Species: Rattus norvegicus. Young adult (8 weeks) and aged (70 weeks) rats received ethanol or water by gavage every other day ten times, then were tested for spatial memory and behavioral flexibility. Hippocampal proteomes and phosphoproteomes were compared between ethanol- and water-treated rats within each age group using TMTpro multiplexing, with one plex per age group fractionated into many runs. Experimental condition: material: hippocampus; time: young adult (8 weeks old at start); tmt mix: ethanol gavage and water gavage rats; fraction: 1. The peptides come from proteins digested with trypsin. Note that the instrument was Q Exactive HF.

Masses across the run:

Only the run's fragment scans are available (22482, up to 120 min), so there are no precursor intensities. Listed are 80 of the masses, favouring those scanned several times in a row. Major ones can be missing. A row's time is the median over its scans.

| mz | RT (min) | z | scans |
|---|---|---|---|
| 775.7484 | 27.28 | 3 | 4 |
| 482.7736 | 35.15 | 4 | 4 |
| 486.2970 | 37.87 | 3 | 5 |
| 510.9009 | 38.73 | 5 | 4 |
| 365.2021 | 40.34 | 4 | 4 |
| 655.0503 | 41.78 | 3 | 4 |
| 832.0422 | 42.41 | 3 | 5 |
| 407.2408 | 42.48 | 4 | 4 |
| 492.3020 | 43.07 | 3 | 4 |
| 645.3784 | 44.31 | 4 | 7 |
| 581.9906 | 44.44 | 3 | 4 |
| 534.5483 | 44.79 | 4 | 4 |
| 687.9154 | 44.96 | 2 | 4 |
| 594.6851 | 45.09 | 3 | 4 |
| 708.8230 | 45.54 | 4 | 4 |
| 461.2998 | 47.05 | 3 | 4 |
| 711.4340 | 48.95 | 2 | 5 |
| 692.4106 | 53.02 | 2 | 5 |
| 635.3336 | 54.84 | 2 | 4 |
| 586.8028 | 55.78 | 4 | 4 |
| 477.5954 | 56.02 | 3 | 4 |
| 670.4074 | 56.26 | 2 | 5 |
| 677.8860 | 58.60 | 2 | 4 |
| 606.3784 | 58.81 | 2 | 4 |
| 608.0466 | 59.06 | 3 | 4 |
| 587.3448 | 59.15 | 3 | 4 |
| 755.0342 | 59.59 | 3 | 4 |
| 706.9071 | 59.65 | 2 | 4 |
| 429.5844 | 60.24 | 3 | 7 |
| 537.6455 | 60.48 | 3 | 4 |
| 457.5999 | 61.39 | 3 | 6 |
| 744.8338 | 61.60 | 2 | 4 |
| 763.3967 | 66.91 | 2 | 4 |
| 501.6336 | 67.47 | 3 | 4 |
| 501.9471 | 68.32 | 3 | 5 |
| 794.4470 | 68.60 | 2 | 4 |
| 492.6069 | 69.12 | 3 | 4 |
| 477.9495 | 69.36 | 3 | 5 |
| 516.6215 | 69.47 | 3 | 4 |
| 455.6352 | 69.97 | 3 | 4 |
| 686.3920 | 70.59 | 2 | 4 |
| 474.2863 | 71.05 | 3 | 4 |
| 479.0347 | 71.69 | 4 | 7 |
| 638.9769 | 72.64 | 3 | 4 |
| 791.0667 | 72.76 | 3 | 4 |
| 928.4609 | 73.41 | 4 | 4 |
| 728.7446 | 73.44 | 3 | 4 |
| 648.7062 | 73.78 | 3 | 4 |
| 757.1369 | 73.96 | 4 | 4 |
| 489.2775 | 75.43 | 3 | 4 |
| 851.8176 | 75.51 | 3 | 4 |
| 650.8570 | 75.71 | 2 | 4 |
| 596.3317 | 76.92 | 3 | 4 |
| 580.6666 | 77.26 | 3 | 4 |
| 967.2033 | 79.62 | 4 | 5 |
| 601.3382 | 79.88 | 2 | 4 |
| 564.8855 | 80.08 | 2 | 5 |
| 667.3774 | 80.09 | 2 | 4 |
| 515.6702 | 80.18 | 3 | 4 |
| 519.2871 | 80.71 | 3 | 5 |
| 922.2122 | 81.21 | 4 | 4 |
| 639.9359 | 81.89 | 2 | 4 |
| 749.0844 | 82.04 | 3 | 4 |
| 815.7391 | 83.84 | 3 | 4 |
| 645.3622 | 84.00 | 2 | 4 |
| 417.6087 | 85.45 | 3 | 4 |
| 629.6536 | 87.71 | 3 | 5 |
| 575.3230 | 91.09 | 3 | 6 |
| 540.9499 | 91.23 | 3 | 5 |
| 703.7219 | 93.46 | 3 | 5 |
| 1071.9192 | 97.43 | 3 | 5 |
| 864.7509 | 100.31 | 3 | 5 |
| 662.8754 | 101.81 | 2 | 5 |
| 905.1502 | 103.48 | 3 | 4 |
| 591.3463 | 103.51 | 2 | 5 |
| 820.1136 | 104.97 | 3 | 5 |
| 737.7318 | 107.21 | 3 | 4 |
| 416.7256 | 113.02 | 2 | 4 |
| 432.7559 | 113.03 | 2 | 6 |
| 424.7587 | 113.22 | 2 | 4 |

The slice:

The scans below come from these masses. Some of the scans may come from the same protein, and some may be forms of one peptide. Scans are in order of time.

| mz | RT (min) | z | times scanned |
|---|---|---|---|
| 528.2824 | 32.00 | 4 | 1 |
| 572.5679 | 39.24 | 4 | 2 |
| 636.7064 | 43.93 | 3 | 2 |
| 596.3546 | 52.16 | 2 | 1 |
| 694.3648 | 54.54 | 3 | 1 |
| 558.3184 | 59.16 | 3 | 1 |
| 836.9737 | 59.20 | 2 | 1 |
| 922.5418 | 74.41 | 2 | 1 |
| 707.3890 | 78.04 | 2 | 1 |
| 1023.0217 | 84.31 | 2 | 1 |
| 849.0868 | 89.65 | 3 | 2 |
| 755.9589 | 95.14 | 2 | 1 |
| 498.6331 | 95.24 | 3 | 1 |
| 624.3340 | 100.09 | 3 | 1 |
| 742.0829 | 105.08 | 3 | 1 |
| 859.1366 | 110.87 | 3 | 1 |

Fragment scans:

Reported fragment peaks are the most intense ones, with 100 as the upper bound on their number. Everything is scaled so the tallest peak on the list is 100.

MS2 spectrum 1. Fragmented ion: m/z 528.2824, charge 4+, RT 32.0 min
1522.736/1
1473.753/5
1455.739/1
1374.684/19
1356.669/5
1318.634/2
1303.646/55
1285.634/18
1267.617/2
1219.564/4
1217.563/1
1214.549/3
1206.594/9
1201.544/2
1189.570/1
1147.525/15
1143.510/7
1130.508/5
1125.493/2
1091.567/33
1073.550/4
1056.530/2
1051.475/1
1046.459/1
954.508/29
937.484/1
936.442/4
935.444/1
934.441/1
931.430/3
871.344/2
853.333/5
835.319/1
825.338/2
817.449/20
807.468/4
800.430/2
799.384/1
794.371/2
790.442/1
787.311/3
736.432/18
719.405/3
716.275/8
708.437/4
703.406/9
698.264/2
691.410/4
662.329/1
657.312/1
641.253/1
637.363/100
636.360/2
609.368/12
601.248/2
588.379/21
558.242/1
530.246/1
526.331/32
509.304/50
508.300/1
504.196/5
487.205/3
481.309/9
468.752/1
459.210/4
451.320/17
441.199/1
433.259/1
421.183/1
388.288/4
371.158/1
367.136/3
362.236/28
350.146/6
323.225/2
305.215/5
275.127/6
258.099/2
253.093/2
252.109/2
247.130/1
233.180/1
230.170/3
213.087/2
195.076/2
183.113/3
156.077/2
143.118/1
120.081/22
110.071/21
Peak labels: 451.320 [y1 +K[TMTpro]], 588.379 [y2 +H], 703.406 [y3 +D], 817.449 [y4 +N], 954.508 [y5 +H], 1091.567 [y6 +H], 1206.594 [y7 +D], 1303.646 [y8 +P], 1374.684 [y9 +A], 1473.753 [y10 +V], 362.236 [b1 +[TMTpro]-G], 509.304 [b2 +F], 637.363 [b3 +Q], 736.432 [b4 +V], 807.468 [b5 +A], 1522.736 [b11], 800.430 [y4-NH3], 937.484 [y5-NH3], 468.752 [y5-H2O²⁺], 1073.550 [y6-H2O], 1189.570 [y7-NH3], 1285.634 [y8-H2O], 1356.669 [y9-H2O], 1455.739 [y10-H2O], 719.405 [b4-NH3], 790.442 [b5-NH3], 481.309 [a2], 609.368 [a3], 708.437 [a4], 213.087 [int PD], 247.130 [int HH-CO], 252.109 [int HN], 253.093 [int DH], 275.127 [int HH], 350.146 [int PDH], 367.136 [int HND], 421.183 [int APDH], 487.205 [int PDHH], 504.196 [int DHHN], 601.248 [int PDHHN], 716.275 [int PDHHND], 110.071 [immonium H], 120.081 [immonium F], 305.215 [intact tag]
Sequence: [TMTpro]-GFQVAPDHHNDHK[TMTpro] (0.99)
Protein: Aconitase 1 (Aco1, A0A8I5ZLC2)

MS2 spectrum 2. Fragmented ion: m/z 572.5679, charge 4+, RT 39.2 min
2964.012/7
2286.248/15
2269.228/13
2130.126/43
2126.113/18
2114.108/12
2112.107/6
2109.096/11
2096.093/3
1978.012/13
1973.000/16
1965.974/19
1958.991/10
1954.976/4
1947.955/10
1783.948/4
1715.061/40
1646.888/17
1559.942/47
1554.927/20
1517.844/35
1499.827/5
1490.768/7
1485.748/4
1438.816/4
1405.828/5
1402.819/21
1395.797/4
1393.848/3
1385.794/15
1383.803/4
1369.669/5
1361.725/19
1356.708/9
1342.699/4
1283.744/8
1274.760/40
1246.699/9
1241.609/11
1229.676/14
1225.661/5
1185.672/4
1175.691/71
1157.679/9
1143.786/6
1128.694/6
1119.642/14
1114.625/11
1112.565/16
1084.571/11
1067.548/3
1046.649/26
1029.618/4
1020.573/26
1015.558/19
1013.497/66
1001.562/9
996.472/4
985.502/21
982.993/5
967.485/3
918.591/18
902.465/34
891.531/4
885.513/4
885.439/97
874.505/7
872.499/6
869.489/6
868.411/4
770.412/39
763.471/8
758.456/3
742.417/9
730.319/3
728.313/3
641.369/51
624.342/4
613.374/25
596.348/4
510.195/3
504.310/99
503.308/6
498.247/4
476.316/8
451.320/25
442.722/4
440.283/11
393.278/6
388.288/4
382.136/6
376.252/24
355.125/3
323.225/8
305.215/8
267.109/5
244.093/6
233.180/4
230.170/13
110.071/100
Peak labels: none
Sequence: none found

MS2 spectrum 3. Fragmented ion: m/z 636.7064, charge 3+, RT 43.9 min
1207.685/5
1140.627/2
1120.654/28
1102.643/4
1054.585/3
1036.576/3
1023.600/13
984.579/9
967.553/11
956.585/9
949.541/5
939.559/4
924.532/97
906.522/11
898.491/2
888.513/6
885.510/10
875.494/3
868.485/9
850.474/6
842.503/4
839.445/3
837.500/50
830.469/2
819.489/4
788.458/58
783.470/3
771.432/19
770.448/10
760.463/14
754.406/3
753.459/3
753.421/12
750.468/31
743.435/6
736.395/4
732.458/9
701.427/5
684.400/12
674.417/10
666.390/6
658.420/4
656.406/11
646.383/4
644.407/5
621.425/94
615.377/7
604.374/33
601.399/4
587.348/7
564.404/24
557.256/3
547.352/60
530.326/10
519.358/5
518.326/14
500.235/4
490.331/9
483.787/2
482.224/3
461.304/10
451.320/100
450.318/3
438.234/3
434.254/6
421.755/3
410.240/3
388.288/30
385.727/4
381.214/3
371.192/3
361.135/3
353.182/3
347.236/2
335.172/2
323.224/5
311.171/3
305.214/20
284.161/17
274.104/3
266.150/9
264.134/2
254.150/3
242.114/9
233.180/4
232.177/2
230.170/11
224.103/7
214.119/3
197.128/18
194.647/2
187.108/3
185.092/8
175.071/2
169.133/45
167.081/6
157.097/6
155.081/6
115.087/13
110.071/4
Peak labels: 451.320 [y1 +K[TMTpro]], 564.404 [y2 +I], 621.425 [y3 +G], 750.468 [y4 +E], 837.500 [y5 +S], 924.532 [y6 +S], 1023.600 [y7 +V], 1120.654 [y8 +P], 1207.685 [y9 +S], 547.352 [b2 +NK[TMTpro]], 604.374 [b3 +G], 701.427 [b4 +P], 788.458 [b5 +S], 885.510 [b6 +P], 984.579 [b7 +V], 732.458 [y4-H2O], 819.489 [y5-H2O], 906.522 [y6-H2O], 1102.643 [y8-H2O], 530.326 [b2-NH3], 587.348 [b3-NH3], 684.400 [b4-NH3], 770.448 [b5-H2O], 771.432 [b5-NH3], 385.727 [b5-H2O²⁺], 868.485 [b6-NH3], 434.254 [b6-H2O²⁺], 967.553 [b7-NH3], 483.787 [b7-H2O²⁺], 1054.585 [b8-NH3], 1140.627 [b9-H2O], 519.358 [a2], 760.463 [a5], 956.585 [a7], 155.081 [int GP], 157.097 [int PS-CO], 167.081 [int PS-H2O], 169.133 [int PV-CO], 175.071 [int SS], 185.092 [int PS], 187.108 [int VS], 197.128 [int PV], 224.103 [int GPS-H2O], 242.114 [int GPS], 266.150 [int SPV-H2O], 274.104 [int SEG], 284.161 [int SPV], 361.135 [int SSEG], 371.192 [int SPVS], 381.214 [int PSPV], 490.331 [int K[TMTpro]G], 500.235 [int PVSSE], 557.256 [int PVSSEG], 674.417 [int K[TMTpro]GPS], 305.214 [intact tag]
Sequence: NK[TMTpro]GPSPVSSEGIK[TMTpro] (0.99)
Protein: Solute carrier family 12 member 5 (Slc12a5, Q63633)

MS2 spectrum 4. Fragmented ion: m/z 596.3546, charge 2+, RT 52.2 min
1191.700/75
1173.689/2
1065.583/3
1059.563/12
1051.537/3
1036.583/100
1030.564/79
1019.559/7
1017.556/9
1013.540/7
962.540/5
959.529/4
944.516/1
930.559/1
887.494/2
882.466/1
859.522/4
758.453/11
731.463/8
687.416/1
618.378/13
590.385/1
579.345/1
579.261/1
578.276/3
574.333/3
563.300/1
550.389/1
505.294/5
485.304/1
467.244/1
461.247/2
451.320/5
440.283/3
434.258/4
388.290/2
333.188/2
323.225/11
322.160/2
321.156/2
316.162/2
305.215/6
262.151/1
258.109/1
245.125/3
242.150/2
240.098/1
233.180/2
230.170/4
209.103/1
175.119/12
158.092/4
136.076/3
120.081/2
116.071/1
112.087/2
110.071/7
Peak labels: 175.119 [y1 +R], 262.151 [y2 +S], 333.188 [y3 +A], 461.247 [y4 +Q], 574.333 [y5 +L], 687.416 [y6 +L], 758.453 [y7 +A], 434.258 [b1 +[TMTpro]-E], 505.294 [b2 +A], 618.378 [b3 +L], 731.463 [b4 +L], 859.522 [b5 +Q], 930.559 [b6 +A], 158.092 [y1-NH3], 245.125 [y2-NH3], 316.162 [y3-NH3], 590.385 [a3], 1191.700 [precursor], 112.087 [immonium R-NH3], 305.215 [intact tag]
Sequence: [TMTpro]-EALLQASR (0.99)
Protein: Moesin (Msn, O35763)

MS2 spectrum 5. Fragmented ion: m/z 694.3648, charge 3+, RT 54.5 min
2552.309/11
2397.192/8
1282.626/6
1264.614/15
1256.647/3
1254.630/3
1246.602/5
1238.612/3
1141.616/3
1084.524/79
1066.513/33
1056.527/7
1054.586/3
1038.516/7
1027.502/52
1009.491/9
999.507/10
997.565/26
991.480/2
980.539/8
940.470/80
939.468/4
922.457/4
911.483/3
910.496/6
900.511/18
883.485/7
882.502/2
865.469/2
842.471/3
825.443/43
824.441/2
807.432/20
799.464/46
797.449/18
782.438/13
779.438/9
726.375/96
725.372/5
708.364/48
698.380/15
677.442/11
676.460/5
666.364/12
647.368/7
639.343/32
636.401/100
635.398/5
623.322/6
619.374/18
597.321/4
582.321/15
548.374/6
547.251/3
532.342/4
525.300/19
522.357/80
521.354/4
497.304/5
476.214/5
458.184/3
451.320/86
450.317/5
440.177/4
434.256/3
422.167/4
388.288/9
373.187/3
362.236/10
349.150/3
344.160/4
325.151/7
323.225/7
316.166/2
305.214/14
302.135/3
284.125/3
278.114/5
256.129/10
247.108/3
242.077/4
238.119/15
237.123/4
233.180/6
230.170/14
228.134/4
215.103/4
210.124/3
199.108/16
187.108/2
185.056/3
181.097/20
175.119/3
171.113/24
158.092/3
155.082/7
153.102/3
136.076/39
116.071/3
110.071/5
Peak labels: 451.320 [y1 +K[TMTpro]], 522.357 [y2 +A], 636.401 [y3 +N], 799.464 [y4 +Y], 900.511 [y5 +T], 997.565 [y6 +P], 1054.586 [y7 +G], 1141.616 [y8 +S], 1256.647 [y9 +D], 362.236 [b1 +[TMTpro]-G], 525.300 [b2 +Y], 582.321 [b3 +G], 639.343 [b4 +G], 726.375 [b5 +S], 825.443 [b6 +V], 940.470 [b7 +D], 1027.502 [b8 +S], 1084.524 [b9 +G], 1282.626 [b11 +PT], 619.374 [y3-NH3], 782.438 [y4-NH3], 882.502 [y5-H2O], 883.485 [y5-NH3], 980.539 [y6-NH3], 708.364 [b5-H2O], 807.432 [b6-H2O], 922.457 [b7-H2O], 1009.491 [b8-H2O], 1066.513 [b9-H2O], 1264.614 [b11-H2O], 497.304 [a2], 698.380 [a5], 797.449 [a6], 999.507 [a8], 1056.527 [a9], 1254.630 [a11], 155.082 [int GP], 171.113 [int PT-CO], 181.097 [int PT-H2O], 187.108 [int SV], 199.108 [int PT], 215.103 [int VD], 238.119 [int GPT-H2O], 256.129 [int GPT], 278.114 [int YN], 284.125 [int SVD-H2O], 302.135 [int SVD], 349.150 [int YNA], 476.214 [int PTYN], 547.251 [int PTYNA], 136.076 [immonium Y], 305.214 [intact tag]
Sequence: [TMTpro]-GYGGSVDSGPTYNAK[TMTpro] (0.99)
Protein: ADAM metallopeptidase domain 9 (Adam9, A0ABK0LPS1)

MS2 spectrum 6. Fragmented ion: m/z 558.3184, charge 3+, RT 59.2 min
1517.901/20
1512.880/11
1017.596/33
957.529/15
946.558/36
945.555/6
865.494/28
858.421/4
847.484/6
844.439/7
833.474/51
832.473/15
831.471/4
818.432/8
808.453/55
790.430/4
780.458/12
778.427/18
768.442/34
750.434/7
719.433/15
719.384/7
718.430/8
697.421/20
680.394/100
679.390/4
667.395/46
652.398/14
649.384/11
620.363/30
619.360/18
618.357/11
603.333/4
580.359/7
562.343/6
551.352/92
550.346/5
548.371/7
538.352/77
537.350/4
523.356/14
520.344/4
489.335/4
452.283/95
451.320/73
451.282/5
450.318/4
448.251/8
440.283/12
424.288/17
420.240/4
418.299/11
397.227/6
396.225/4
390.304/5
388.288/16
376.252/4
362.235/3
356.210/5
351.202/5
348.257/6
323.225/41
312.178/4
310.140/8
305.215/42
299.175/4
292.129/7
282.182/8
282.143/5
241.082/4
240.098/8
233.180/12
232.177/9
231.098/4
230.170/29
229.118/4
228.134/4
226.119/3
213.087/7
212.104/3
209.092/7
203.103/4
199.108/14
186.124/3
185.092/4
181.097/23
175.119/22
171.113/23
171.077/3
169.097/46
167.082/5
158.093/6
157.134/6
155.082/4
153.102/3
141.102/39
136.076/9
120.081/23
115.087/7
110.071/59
Peak labels: 451.320 [y1 +K[TMTpro]], 538.352 [y2 +S], 667.395 [y3 +E], 768.442 [y4 +T], 865.494 [y5 +P], 452.283 [b1 +[TMTpro]-F], 551.352 [b2 +V], 680.394 [b3 +E], 808.453 [b4 +Q], 520.344 [y2-H2O], 649.384 [y3-H2O], 750.434 [y4-H2O], 847.484 [y5-H2O], 424.288 [a1], 523.356 [a2], 652.398 [a3], 780.458 [a4], 171.113 [int PT-CO], 181.097 [int PT-H2O], 199.108 [int PT], 203.103 [int TE-CO], 213.087 [int TE-H2O], 226.119 [int QP], 229.118 [int VE], 231.098 [int TE], 120.081 [immonium F], 305.215 [intact tag]
Sequence: [TMTpro]-FVEQPTESK[TMTpro] (0.99)
Protein: Coiled-coil domain containing 149 (Ccdc149, A0A8I6ARX4)

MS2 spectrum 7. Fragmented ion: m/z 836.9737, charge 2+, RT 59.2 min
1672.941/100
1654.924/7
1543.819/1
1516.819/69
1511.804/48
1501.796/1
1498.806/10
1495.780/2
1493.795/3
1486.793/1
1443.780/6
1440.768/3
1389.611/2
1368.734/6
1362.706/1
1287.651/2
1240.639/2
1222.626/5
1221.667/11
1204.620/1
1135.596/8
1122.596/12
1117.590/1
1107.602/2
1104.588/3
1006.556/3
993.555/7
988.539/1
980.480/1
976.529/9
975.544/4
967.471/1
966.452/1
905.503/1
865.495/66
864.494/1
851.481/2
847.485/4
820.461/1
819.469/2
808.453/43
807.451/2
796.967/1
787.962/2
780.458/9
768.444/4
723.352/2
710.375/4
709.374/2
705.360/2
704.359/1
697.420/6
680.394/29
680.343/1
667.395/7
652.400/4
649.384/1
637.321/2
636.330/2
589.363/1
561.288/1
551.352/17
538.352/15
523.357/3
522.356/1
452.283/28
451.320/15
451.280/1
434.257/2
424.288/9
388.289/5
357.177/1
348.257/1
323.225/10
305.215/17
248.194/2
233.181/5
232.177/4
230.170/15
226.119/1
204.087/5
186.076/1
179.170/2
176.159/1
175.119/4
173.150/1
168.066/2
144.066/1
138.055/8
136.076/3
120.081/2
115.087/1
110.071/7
The same neutral mass as scan 6, at another charge and at about the same time. Shared peaks include that scan's b2, b3, b4, y1, y2, y3, y4 and y5.
Peak labels: 451.320 [y1 +K[TMTpro]], 538.352 [y2 +S], 667.395 [y3 +E], 768.444 [y4 +T], 865.495 [y5 +P], 993.555 [y6 +Q], 1122.596 [y7 +E], 1221.667 [y8 +V], 452.283 [b1 +[TMTpro]-F], 551.352 [b2 +V], 680.394 [b3 +E], 808.453 [b4 +Q], 905.503 [b5 +P], 1006.556 [b6 +T], 1135.596 [b7 +E], 1222.626 [b8 +S], 649.384 [y3-H2O], 847.485 [y5-H2O], 975.544 [y6-H2O], 976.529 [y6-NH3], 1104.588 [y7-H2O], 988.539 [b6-H2O], 1117.590 [b7-H2O], 1204.620 [b8-H2O], 424.288 [a1], 523.357 [a2], 652.400 [a3], 780.458 [a4], 1107.602 [a7], 1672.941 [precursor], 226.119 [int QP], 357.177 [int VEQ], 120.081 [immonium F], 305.215 [intact tag]
Sequence: [TMTpro]-FVEQPTESK[TMTpro] (0.99)
Protein: Coiled-coil domain containing 149 (Ccdc149, A0A8I6ARX4)

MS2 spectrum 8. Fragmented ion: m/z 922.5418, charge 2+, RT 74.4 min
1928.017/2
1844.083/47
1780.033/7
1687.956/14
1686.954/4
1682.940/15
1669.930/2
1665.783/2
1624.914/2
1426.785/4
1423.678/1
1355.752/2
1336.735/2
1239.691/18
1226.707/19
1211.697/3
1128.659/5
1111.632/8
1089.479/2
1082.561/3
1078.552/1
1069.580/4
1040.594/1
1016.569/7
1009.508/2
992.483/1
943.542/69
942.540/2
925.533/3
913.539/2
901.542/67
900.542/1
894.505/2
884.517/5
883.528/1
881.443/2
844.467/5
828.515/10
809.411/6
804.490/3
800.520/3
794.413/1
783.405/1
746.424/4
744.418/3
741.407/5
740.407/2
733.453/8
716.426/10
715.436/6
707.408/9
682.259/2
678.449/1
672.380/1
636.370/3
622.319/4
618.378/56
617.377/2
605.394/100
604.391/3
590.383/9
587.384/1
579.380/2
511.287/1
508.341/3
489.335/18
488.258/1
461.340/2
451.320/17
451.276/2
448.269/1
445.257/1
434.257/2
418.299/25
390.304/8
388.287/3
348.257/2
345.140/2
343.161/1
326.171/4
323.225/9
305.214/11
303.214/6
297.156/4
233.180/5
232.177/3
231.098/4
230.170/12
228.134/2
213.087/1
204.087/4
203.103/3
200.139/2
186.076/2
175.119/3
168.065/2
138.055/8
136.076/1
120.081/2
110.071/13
Peak labels: 451.320 [y1 +K[TMTpro]], 508.341 [y2 +G], 605.394 [y3 +P], 733.453 [y4 +Q], 804.490 [y5 +A], 901.542 [y6 +P], 451.276 [y6²⁺], 1016.569 [y7 +D], 1226.707 [y9 +PL], 1355.752 [y10 +E], 1426.785 [y11 +A], 418.299 [b1 +[TMTpro]-L], 489.335 [b2 +A], 618.378 [b3 +E], 715.436 [b4 +P], 828.515 [b5 +L], 943.542 [b6 +D], 1040.594 [b7 +P], 1111.632 [b8 +A], 1239.691 [b9 +Q], 1336.735 [b10 +P], 587.384 [y3-H2O], 716.426 [y4-NH3], 884.517 [y6-NH3], 925.533 [b6-H2O], 390.304 [a1], 461.340 [a2], 590.383 [a3], 800.520 [a5], 1211.697 [a9], 913.539 [precursor-H2O²⁺], 1844.083 [precursor], 213.087 [int DP], 297.156 [int PAQ], 326.171 [int PLD], 622.319 [int PLDPAQ], 305.214 [intact tag]
Sequence: [TMTpro]-LAEPLDPAQPGK[TMTpro] (0.99)
Protein: Aconitase 1 (Aco1, A0A8I5ZLC2)

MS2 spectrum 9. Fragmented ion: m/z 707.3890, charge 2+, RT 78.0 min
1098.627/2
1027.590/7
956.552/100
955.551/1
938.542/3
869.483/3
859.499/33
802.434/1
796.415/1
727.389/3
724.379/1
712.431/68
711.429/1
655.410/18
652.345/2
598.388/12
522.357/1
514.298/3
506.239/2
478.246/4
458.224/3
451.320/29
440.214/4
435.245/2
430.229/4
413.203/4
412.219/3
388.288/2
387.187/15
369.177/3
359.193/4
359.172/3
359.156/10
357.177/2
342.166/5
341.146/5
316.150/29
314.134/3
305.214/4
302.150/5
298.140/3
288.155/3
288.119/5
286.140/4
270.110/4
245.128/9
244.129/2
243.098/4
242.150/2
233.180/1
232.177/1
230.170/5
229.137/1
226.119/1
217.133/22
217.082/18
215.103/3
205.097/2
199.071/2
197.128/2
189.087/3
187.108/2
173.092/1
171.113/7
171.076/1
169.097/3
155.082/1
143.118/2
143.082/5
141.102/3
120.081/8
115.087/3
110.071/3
Peak labels: 451.320 [y1 +K[TMTpro]], 598.388 [y2 +F], 655.410 [y3 +G], 712.431 [y4 +G], 859.499 [y5 +F], 956.552 [y6 +P], 1027.590 [y7 +A], 514.298 [y7²⁺], 1098.627 [y8 +A], 217.082 [b2 +TD], 316.150 [b3 +V], 387.187 [b4 +A], 458.224 [b5 +A], 199.071 [b2-H2O], 298.140 [b3-H2O], 369.177 [b4-H2O], 440.214 [b5-H2O], 189.087 [a2], 288.155 [a3], 359.193 [a4], 430.229 [a5], 115.087 [int AA-CO], 141.102 [int AP-CO], 143.082 [int AA], 143.118 [int VA-CO], 169.097 [int AP], 171.113 [int VA], 187.108 [int DV-CO], 205.097 [int FG], 215.103 [int DV], 217.133 [int PF-CO], 242.150 [int VAA], 245.128 [int PF], 286.140 [int DVA], 302.150 [int PFG], 357.177 [int DVAA], 359.172 [int PFGG], 506.239 [int PFGGF], 120.081 [immonium F], 305.214 [intact tag]
Sequence: TDVAAPFGGFK[TMTpro] (0.99)
Protein: Cytosolic 10-formyltetrahydrofolate dehydrogenase (Aldh1l1, P28037)

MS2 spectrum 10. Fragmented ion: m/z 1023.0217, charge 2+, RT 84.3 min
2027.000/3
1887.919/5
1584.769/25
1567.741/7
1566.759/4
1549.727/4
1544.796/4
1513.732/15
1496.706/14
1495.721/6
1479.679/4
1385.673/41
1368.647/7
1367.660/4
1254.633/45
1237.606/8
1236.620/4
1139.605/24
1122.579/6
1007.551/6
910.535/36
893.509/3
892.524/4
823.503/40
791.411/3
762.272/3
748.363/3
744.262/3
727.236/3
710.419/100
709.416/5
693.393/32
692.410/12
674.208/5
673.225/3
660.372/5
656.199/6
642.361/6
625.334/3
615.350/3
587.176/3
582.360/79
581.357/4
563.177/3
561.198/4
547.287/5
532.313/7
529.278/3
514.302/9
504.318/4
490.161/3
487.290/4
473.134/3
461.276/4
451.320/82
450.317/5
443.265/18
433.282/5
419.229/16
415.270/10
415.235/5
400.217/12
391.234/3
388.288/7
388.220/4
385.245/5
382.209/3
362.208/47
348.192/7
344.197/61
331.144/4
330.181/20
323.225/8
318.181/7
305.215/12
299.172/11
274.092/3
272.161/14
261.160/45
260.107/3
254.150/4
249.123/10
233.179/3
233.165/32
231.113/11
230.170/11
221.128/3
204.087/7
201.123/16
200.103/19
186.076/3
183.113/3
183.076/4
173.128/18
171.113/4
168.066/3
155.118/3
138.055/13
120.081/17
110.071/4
Peak labels: 451.320 [y1 +K[TMTpro]], 582.360 [y2 +M], 710.419 [y3 +Q], 823.503 [y4 +I], 910.535 [y5 +S], 1139.605 [y7 +DN], 1254.633 [y8 +D], 1385.673 [y9 +M], 1513.732 [y10 +Q], 1584.769 [y11 +A], 261.160 [b2 +IF], 362.208 [b3 +T], 461.276 [b4 +V], 532.313 [b5 +A], 660.372 [b6 +Q], 791.411 [b7 +M], 692.410 [y3-H2O], 693.393 [y3-NH3], 892.524 [y5-H2O], 893.509 [y5-NH3], 1007.551 [y6-NH3], 1122.579 [y7-NH3], 1236.620 [y8-H2O], 1237.606 [y8-NH3], 1367.660 [y9-H2O], 1368.647 [y9-NH3], 1495.721 [y10-H2O], 1496.706 [y10-NH3], 748.363 [y10-H2O²⁺], 1566.759 [y11-H2O], 1567.741 [y11-NH3], 344.197 [b3-H2O], 443.265 [b4-H2O], 514.302 [b5-H2O], 642.361 [b6-H2O], 233.165 [a2], 433.282 [a4], 504.318 [a5], 171.113 [int VA], 173.128 [int TV-CO], 183.113 [int TV-H2O], 200.103 [int AQ], 201.123 [int TV], 221.128 [int FT-CO], 231.113 [int FT-H2O], 249.123 [int FT], 254.150 [int TVA-H2O], 260.107 [int QM], 272.161 [int TVA], 299.172 [int VAQ], 330.181 [int FTV-H2O], 331.144 [int AQM], 348.192 [int FTV], 400.217 [int TVAQ], 419.229 [int FTVA], 490.161 [int QMDD], 120.081 [immonium F], 305.215 [intact tag]
Sequence: IFTVAQMDDNSIQMK[TMTpro] (0.99)
Protein: Solute carrier family 12 member 5 (Slc12a5, Q63633) (or a close relative)

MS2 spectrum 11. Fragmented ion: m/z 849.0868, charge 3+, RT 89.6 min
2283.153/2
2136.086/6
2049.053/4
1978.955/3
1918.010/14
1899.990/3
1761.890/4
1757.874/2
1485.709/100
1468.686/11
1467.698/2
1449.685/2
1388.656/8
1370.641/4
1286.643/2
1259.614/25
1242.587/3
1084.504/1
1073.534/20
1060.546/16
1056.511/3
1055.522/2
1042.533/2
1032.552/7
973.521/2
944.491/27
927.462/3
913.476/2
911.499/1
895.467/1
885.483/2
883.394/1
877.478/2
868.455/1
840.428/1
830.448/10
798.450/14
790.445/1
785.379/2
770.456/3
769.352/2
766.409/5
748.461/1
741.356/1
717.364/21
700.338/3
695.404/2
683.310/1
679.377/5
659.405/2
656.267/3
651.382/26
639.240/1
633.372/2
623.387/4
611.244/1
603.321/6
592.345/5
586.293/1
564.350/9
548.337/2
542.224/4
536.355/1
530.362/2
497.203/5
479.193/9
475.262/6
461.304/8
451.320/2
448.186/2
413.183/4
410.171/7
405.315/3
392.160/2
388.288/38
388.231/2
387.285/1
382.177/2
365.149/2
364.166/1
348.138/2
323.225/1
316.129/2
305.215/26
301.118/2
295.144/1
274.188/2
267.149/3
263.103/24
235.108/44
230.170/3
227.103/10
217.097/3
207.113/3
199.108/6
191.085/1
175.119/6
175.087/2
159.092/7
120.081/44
Peak labels: 175.119 [y1 +R], 274.188 [y2 +V], 388.231 [y3 +N], 475.262 [y4 +S], 603.321 [y5 +Q], 717.364 [y6 +N], 830.448 [y7 +L], 944.491 [y8 +N], 1073.534 [y9 +E], 1259.614 [y10 +W], 1388.656 [y11 +E], 1485.709 [y12 +P], 1918.010 [y13 +K[TMTpro]], 2049.053 [y14 +M], 2136.086 [y15 +S], 2283.153 [y16 +F], 263.103 [b2 +DF], 410.171 [b3 +F], 497.203 [b4 +S], 1060.546 [b6 +MK[TMTpro]], 1286.643 [b8 +PE], 586.293 [y5-NH3], 700.338 [y6-NH3], 927.462 [y8-NH3], 1055.522 [y9-H2O], 1056.511 [y9-NH3], 1242.587 [y10-NH3], 1370.641 [y11-H2O], 1467.698 [y12-H2O], 1468.686 [y12-NH3], 1899.990 [y13-H2O], 392.160 [b3-H2O], 479.193 [b4-H2O], 1042.533 [b6-H2O], 235.108 [a2], 382.177 [a3], 1032.552 [a6], 199.108 [int PE-CO], 227.103 [int PE], 267.149 [int FF-CO], 295.144 [int FF], 316.129 [int EW], 413.183 [int PEW], 530.362 [int K[TMTpro]P], 536.355 [int MK[TMTpro]-CO], 542.224 [int PEWE], 564.350 [int MK[TMTpro]], 633.372 [int SMK[TMTpro]-H2O], 651.382 [int SMK[TMTpro]], 656.267 [int PEWEN], 659.405 [int K[TMTpro]PE], 769.352 [int PEWENL], 790.445 [int MK[TMTpro]PE], 798.450 [int FSMK[TMTpro]], 120.081 [immonium F], 159.092 [immonium W], 305.215 [intact tag]
Sequence: DFFSMK[TMTpro]PEWENLNQSNVR (0.99)
Protein: Solute carrier family 12 member 5 (Slc12a5, Q63633)

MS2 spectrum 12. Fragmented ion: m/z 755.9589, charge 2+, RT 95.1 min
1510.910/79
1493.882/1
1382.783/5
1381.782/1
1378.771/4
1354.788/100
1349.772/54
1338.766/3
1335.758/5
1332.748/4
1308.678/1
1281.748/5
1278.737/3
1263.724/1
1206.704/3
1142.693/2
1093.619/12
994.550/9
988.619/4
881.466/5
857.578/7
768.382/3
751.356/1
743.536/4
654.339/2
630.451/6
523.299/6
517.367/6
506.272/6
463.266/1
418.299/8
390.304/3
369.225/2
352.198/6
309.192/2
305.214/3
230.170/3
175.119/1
Peak labels: 175.119 [y1 +R], 369.225 [y3 +PP], 523.299 [y5 +PG], 654.339 [y6 +M], 768.382 [y7 +N], 881.466 [y8 +L], 994.550 [y9 +L], 1093.619 [y10 +V], 418.299 [b1 +[TMTpro]-L], 517.367 [b2 +V], 630.451 [b3 +L], 743.536 [b4 +L], 857.578 [b5 +N], 988.619 [b6 +M], 1142.693 [b8 +PG], 352.198 [y3-NH3], 506.272 [y5-NH3], 751.356 [y7-NH3], 390.304 [a1], 1510.910 [precursor], 305.214 [intact tag]
Sequence: [TMTpro]-LVLLNMPGPPR (0.99)
Protein: Solute carrier family 12 member 5 (Slc12a5, Q63633)

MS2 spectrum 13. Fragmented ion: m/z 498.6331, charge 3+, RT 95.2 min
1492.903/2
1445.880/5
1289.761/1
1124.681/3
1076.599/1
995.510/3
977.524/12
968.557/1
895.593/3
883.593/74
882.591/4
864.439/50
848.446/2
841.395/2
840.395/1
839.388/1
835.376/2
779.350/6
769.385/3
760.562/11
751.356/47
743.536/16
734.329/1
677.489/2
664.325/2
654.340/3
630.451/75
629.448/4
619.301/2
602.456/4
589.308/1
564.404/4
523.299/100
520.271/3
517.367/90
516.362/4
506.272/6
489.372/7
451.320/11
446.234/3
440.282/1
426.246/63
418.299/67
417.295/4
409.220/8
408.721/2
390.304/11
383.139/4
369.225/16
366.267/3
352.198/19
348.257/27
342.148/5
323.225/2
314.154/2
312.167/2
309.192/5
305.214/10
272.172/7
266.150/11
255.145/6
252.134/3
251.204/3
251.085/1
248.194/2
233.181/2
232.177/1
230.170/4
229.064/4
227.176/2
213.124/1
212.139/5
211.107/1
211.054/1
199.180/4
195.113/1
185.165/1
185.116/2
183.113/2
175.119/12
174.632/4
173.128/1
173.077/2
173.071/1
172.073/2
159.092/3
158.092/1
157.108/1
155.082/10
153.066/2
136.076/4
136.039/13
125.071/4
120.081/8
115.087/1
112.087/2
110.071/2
Against scan 12, the neutral mass is about 17.03 Da lighter. The peaks in common include scan 12's b1, b2, b3, b4, y1, y3, y5 and y6. Moved by the same mass: scan 12's y7 to 751.356, y8 to 864.439, y9 to 977.524, y10 to 1076.599.
Peak labels: 175.119 [y1 +R], 272.172 [y2 +P], 369.225 [y3 +P], 185.116 [y3²⁺], 426.246 [y4 +G], 523.299 [y5 +P], 654.340 [y6 +M], 751.356 [y7 +N[Ammonia-loss]], 864.439 [y8 +L], 977.524 [y9 +L], 1076.599 [y10 +V], 418.299 [b1 +[TMTpro]-L], 517.367 [b2 +V], 630.451 [b3 +L], 743.536 [b4 +L], 157.108 [y1-H2O], 158.092 [y1-NH3], 255.145 [y2-NH3], 352.198 [y3-NH3], 409.220 [y4-NH3], 506.272 [y5-NH3], 734.329 [y7-NH3], 390.304 [a1], 489.372 [a2], 602.456 [a3], 155.082 [int PG], 183.113 [int LN[Ammonia-loss]-CO], 195.113 [int PP], 199.180 [int LL-CO], 211.107 [int LN[Ammonia-loss]], 227.176 [int LL], 229.064 [int N[Ammonia-loss]M], 252.134 [int PGP], 342.148 [int LN[Ammonia-loss]M], 383.139 [int N[Ammonia-loss]MPG], 112.087 [immonium R-NH3], 305.214 [intact tag]
Sequence: [TMTpro]-LVLLN[Ammonia-loss]MPGPPR (0.90)
Protein: Solute carrier family 12 member 5 (Slc12a5, Q63633)

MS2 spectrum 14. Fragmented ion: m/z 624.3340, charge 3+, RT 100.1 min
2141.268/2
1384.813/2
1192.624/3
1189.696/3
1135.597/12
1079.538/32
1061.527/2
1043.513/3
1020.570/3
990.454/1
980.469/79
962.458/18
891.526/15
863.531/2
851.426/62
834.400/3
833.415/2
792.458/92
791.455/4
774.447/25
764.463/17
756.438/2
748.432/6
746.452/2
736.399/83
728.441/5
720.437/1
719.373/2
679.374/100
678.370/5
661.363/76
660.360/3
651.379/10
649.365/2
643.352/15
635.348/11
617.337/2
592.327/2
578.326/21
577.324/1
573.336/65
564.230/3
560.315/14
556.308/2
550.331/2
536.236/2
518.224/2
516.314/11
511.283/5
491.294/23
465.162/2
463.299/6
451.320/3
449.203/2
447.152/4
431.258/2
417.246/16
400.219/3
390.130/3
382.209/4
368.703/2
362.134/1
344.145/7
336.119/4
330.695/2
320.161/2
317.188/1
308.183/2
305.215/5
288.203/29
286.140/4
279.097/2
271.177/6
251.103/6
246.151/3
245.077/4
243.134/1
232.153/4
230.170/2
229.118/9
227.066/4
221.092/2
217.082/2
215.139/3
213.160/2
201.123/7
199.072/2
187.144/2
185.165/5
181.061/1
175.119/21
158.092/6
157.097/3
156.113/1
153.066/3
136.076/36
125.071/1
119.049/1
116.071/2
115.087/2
Peak labels: 175.119 [y1 +R], 288.203 [y2 +L], 417.246 [y3 +E], 516.314 [y4 +V], 573.336 [y5 +G], 736.399 [y6 +Y], 368.703 [y6²⁺], 851.426 [y7 +D], 980.469 [y8 +E], 1079.538 [y9 +V], 1192.624 [y10 +L], 491.294 [b1 +[TMTpro]-W], 578.326 [b2 +S], 679.374 [b3 +T], 792.458 [b4 +L], 891.526 [b5 +V], 1020.570 [b6 +E], 1135.597 [b7 +D], 158.092 [y1-NH3], 271.177 [y2-NH3], 400.219 [y3-NH3], 556.308 [y5-NH3], 719.373 [y6-NH3], 833.415 [y7-H2O], 834.400 [y7-NH3], 962.458 [y8-H2O], 1061.527 [y9-H2O], 560.315 [b2-H2O], 661.363 [b3-H2O], 774.447 [b4-H2O], 463.299 [a1], 550.331 [a2], 651.379 [a3], 764.463 [a4], 863.531 [a5], 157.097 [int GV], 185.165 [int LV-CO], 187.144 [int TL-CO], 201.123 [int VE-CO], 213.160 [int LV], 215.139 [int TL], 217.082 [int ED-CO], 221.092 [int YG], 227.066 [int ED-H2O], 229.118 [int VE], 243.134 [int EL], 245.077 [int ED], 251.103 [int DY-CO], 279.097 [int DY], 286.140 [int GVE], 320.161 [int YGV], 336.119 [int DYG], 344.145 [int VED], 449.203 [int YGVE], 465.162 [int EDYG], 136.076 [immonium Y], 305.215 [intact tag]
Sequence: [TMTpro]-WSTLVEDYGVELR (0.99)
Protein: 26S proteasome non-ATPase regulatory subunit 12 (Psmd12, Q5XIC6)

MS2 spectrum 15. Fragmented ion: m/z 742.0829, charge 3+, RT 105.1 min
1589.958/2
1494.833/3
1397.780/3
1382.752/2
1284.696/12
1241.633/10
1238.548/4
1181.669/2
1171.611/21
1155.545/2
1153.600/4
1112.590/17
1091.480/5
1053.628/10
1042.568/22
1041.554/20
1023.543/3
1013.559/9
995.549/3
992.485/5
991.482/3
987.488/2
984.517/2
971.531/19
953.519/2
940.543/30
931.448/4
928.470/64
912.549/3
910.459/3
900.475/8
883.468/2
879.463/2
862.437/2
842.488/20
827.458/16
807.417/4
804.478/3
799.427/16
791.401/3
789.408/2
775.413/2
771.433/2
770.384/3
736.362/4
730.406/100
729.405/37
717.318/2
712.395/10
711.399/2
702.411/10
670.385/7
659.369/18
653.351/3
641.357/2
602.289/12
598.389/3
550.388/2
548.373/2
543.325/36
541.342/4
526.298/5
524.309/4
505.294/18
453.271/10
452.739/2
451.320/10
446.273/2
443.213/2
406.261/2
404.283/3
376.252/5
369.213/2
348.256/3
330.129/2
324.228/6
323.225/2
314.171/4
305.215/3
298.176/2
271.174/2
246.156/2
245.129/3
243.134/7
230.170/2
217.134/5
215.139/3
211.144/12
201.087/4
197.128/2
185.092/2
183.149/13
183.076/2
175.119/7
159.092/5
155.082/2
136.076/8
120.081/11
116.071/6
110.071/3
Peak labels: 175.119 [y1 +R], 246.156 [y2 +A], 446.273 [y4 +SL], 543.325 [y5 +P], 729.405 [y6 +W], 842.488 [y7 +L], 971.531 [y8 +E], 1042.568 [y9 +A], 1171.611 [y10 +E], 1284.696 [y11 +L], 1397.780 [y12 +L], 1494.833 [y13 +P], 376.252 [b1 +[TMTpro]-A], 505.294 [b2 +E], 659.369 [b4 +PG], 730.406 [b5 +A], 827.458 [b6 +P], 940.543 [b7 +L], 1053.628 [b8 +L], 1382.752 [b11 +EAE], 526.298 [y5-NH3], 711.399 [y6-H2O], 953.519 [y8-H2O], 1153.600 [y10-H2O], 641.357 [b4-H2O], 712.395 [b5-H2O], 348.256 [a1], 702.411 [a5], 912.549 [a7], 155.082 [int PG], 183.076 [int EA-H2O], 183.149 [int PL-CO], 185.092 [int PS], 201.087 [int EA], 211.144 [int PL], 215.139 [int LE-CO], 243.134 [int LE], 298.176 [int PSL], 314.171 [int LEA], 324.228 [int PLL], 330.129 [int EAE], 369.213 [int PSLA], 443.213 [int LEAE], 453.271 [int PLLE], 524.309 [int PLLEA], 653.351 [int PLLEAE], 159.092 [immonium W], 305.215 [intact tag]
Sequence: [TMTpro]-AEPGAPLLEAELWPSLAR (0.99)
Protein: Protein-glucosylgalactosylhydroxylysine glucosidase (Pgghg, A6HXL9)

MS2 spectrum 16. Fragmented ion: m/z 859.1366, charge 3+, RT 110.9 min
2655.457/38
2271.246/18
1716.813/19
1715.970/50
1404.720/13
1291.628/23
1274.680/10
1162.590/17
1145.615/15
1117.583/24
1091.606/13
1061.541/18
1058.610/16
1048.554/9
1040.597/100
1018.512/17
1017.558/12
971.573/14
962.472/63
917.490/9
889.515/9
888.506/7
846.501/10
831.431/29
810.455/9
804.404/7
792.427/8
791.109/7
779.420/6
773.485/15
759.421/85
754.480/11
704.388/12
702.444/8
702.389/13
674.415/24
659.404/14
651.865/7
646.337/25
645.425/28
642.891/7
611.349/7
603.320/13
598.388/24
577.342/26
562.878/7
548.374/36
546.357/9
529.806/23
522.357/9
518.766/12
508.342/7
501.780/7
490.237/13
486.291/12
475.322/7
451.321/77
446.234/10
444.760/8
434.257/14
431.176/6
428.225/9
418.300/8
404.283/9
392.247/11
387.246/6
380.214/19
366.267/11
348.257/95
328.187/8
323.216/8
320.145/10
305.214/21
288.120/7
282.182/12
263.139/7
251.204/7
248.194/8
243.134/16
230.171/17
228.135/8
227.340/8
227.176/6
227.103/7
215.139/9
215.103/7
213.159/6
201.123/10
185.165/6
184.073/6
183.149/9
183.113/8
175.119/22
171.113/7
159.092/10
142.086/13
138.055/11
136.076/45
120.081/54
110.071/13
Peak labels: 175.119 [y1 +R], 490.237 [y4 +NSN], 603.320 [y5 +I], 702.389 [y6 +V], 831.431 [y7 +E], 962.472 [y8 +M], 1061.541 [y9 +V], 1162.590 [y10 +T], 1291.628 [y11 +E], 1404.720 [y12 +L], 434.257 [b1 +[TMTpro]-E], 646.337 [b3 +PD], 759.421 [b4 +L], 971.573 [b6 +VL], 1058.610 [b7 +S], 1040.597 [b7-H2O], 328.187 [int DLV], 305.214 [intact tag]
Sequence: [TMTpro]-EPDLVLSLLETVMEVINSNR (0.99)
Protein: Gem (nuclear organelle) associated protein 4 (Gemin4, A0A8I5ZKZ5)

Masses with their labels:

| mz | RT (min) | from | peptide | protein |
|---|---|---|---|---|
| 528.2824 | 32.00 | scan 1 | [TMTpro]-GFQVAPDHHNDHK[TMTpro] | Aco1 |
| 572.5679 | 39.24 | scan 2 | not assigned | - |
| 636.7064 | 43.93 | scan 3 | NK[TMTpro]GPSPVSSEGIK[TMTpro] | Slc12a5 |
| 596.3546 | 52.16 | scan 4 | [TMTpro]-EALLQASR | Msn |
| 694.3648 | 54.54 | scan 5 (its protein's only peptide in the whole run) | [TMTpro]-GYGGSVDSGPTYNAK[TMTpro] | Adam9 (rests on one peptide) |
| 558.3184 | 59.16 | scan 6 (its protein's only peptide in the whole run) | [TMTpro]-FVEQPTESK[TMTpro] | Ccdc149 (rests on one peptide) |
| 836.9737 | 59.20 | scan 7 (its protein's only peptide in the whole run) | [TMTpro]-FVEQPTESK[TMTpro] | Ccdc149 (rests on one peptide) |
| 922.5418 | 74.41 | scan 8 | [TMTpro]-LAEPLDPAQPGK[TMTpro] | Aco1 |
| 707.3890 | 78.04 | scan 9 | TDVAAPFGGFK[TMTpro] | Aldh1l1 |
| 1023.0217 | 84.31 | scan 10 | IFTVAQMDDNSIQMK[TMTpro] | Slc12a5 (or a close relative) |
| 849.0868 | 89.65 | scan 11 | DFFSMK[TMTpro]PEWENLNQSNVR | Slc12a5 |
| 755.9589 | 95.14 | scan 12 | [TMTpro]-LVLLNMPGPPR | Slc12a5 |
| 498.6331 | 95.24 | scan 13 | [TMTpro]-LVLLN[Ammonia-loss]MPGPPR | Slc12a5 |
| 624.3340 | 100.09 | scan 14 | [TMTpro]-WSTLVEDYGVELR | Psmd12 |
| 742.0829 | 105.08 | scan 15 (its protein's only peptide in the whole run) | [TMTpro]-AEPGAPLLEAELWPSLAR | Pgghg (rests on one peptide) |
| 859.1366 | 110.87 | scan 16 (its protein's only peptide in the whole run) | [TMTpro]-EPDLVLSLLETVMEVINSNR | Gemin4 (rests on one peptide) |

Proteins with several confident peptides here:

- Scans 1 and 8: 2 peptides of Aconitase 1 (Aco1, A0A8I5ZLC2). These scans cover residues 8-19 and 401-413 of its 889 residues.
- Scans 3, 10, 11, 12 and 13: 4 peptides of Solute carrier family 12 member 5 (Slc12a5, Q63633). These scans cover residues 881-895, 1041-1071 and 1092-1102 of its 1139 residues. 1 of the peptides could also come from a close relative.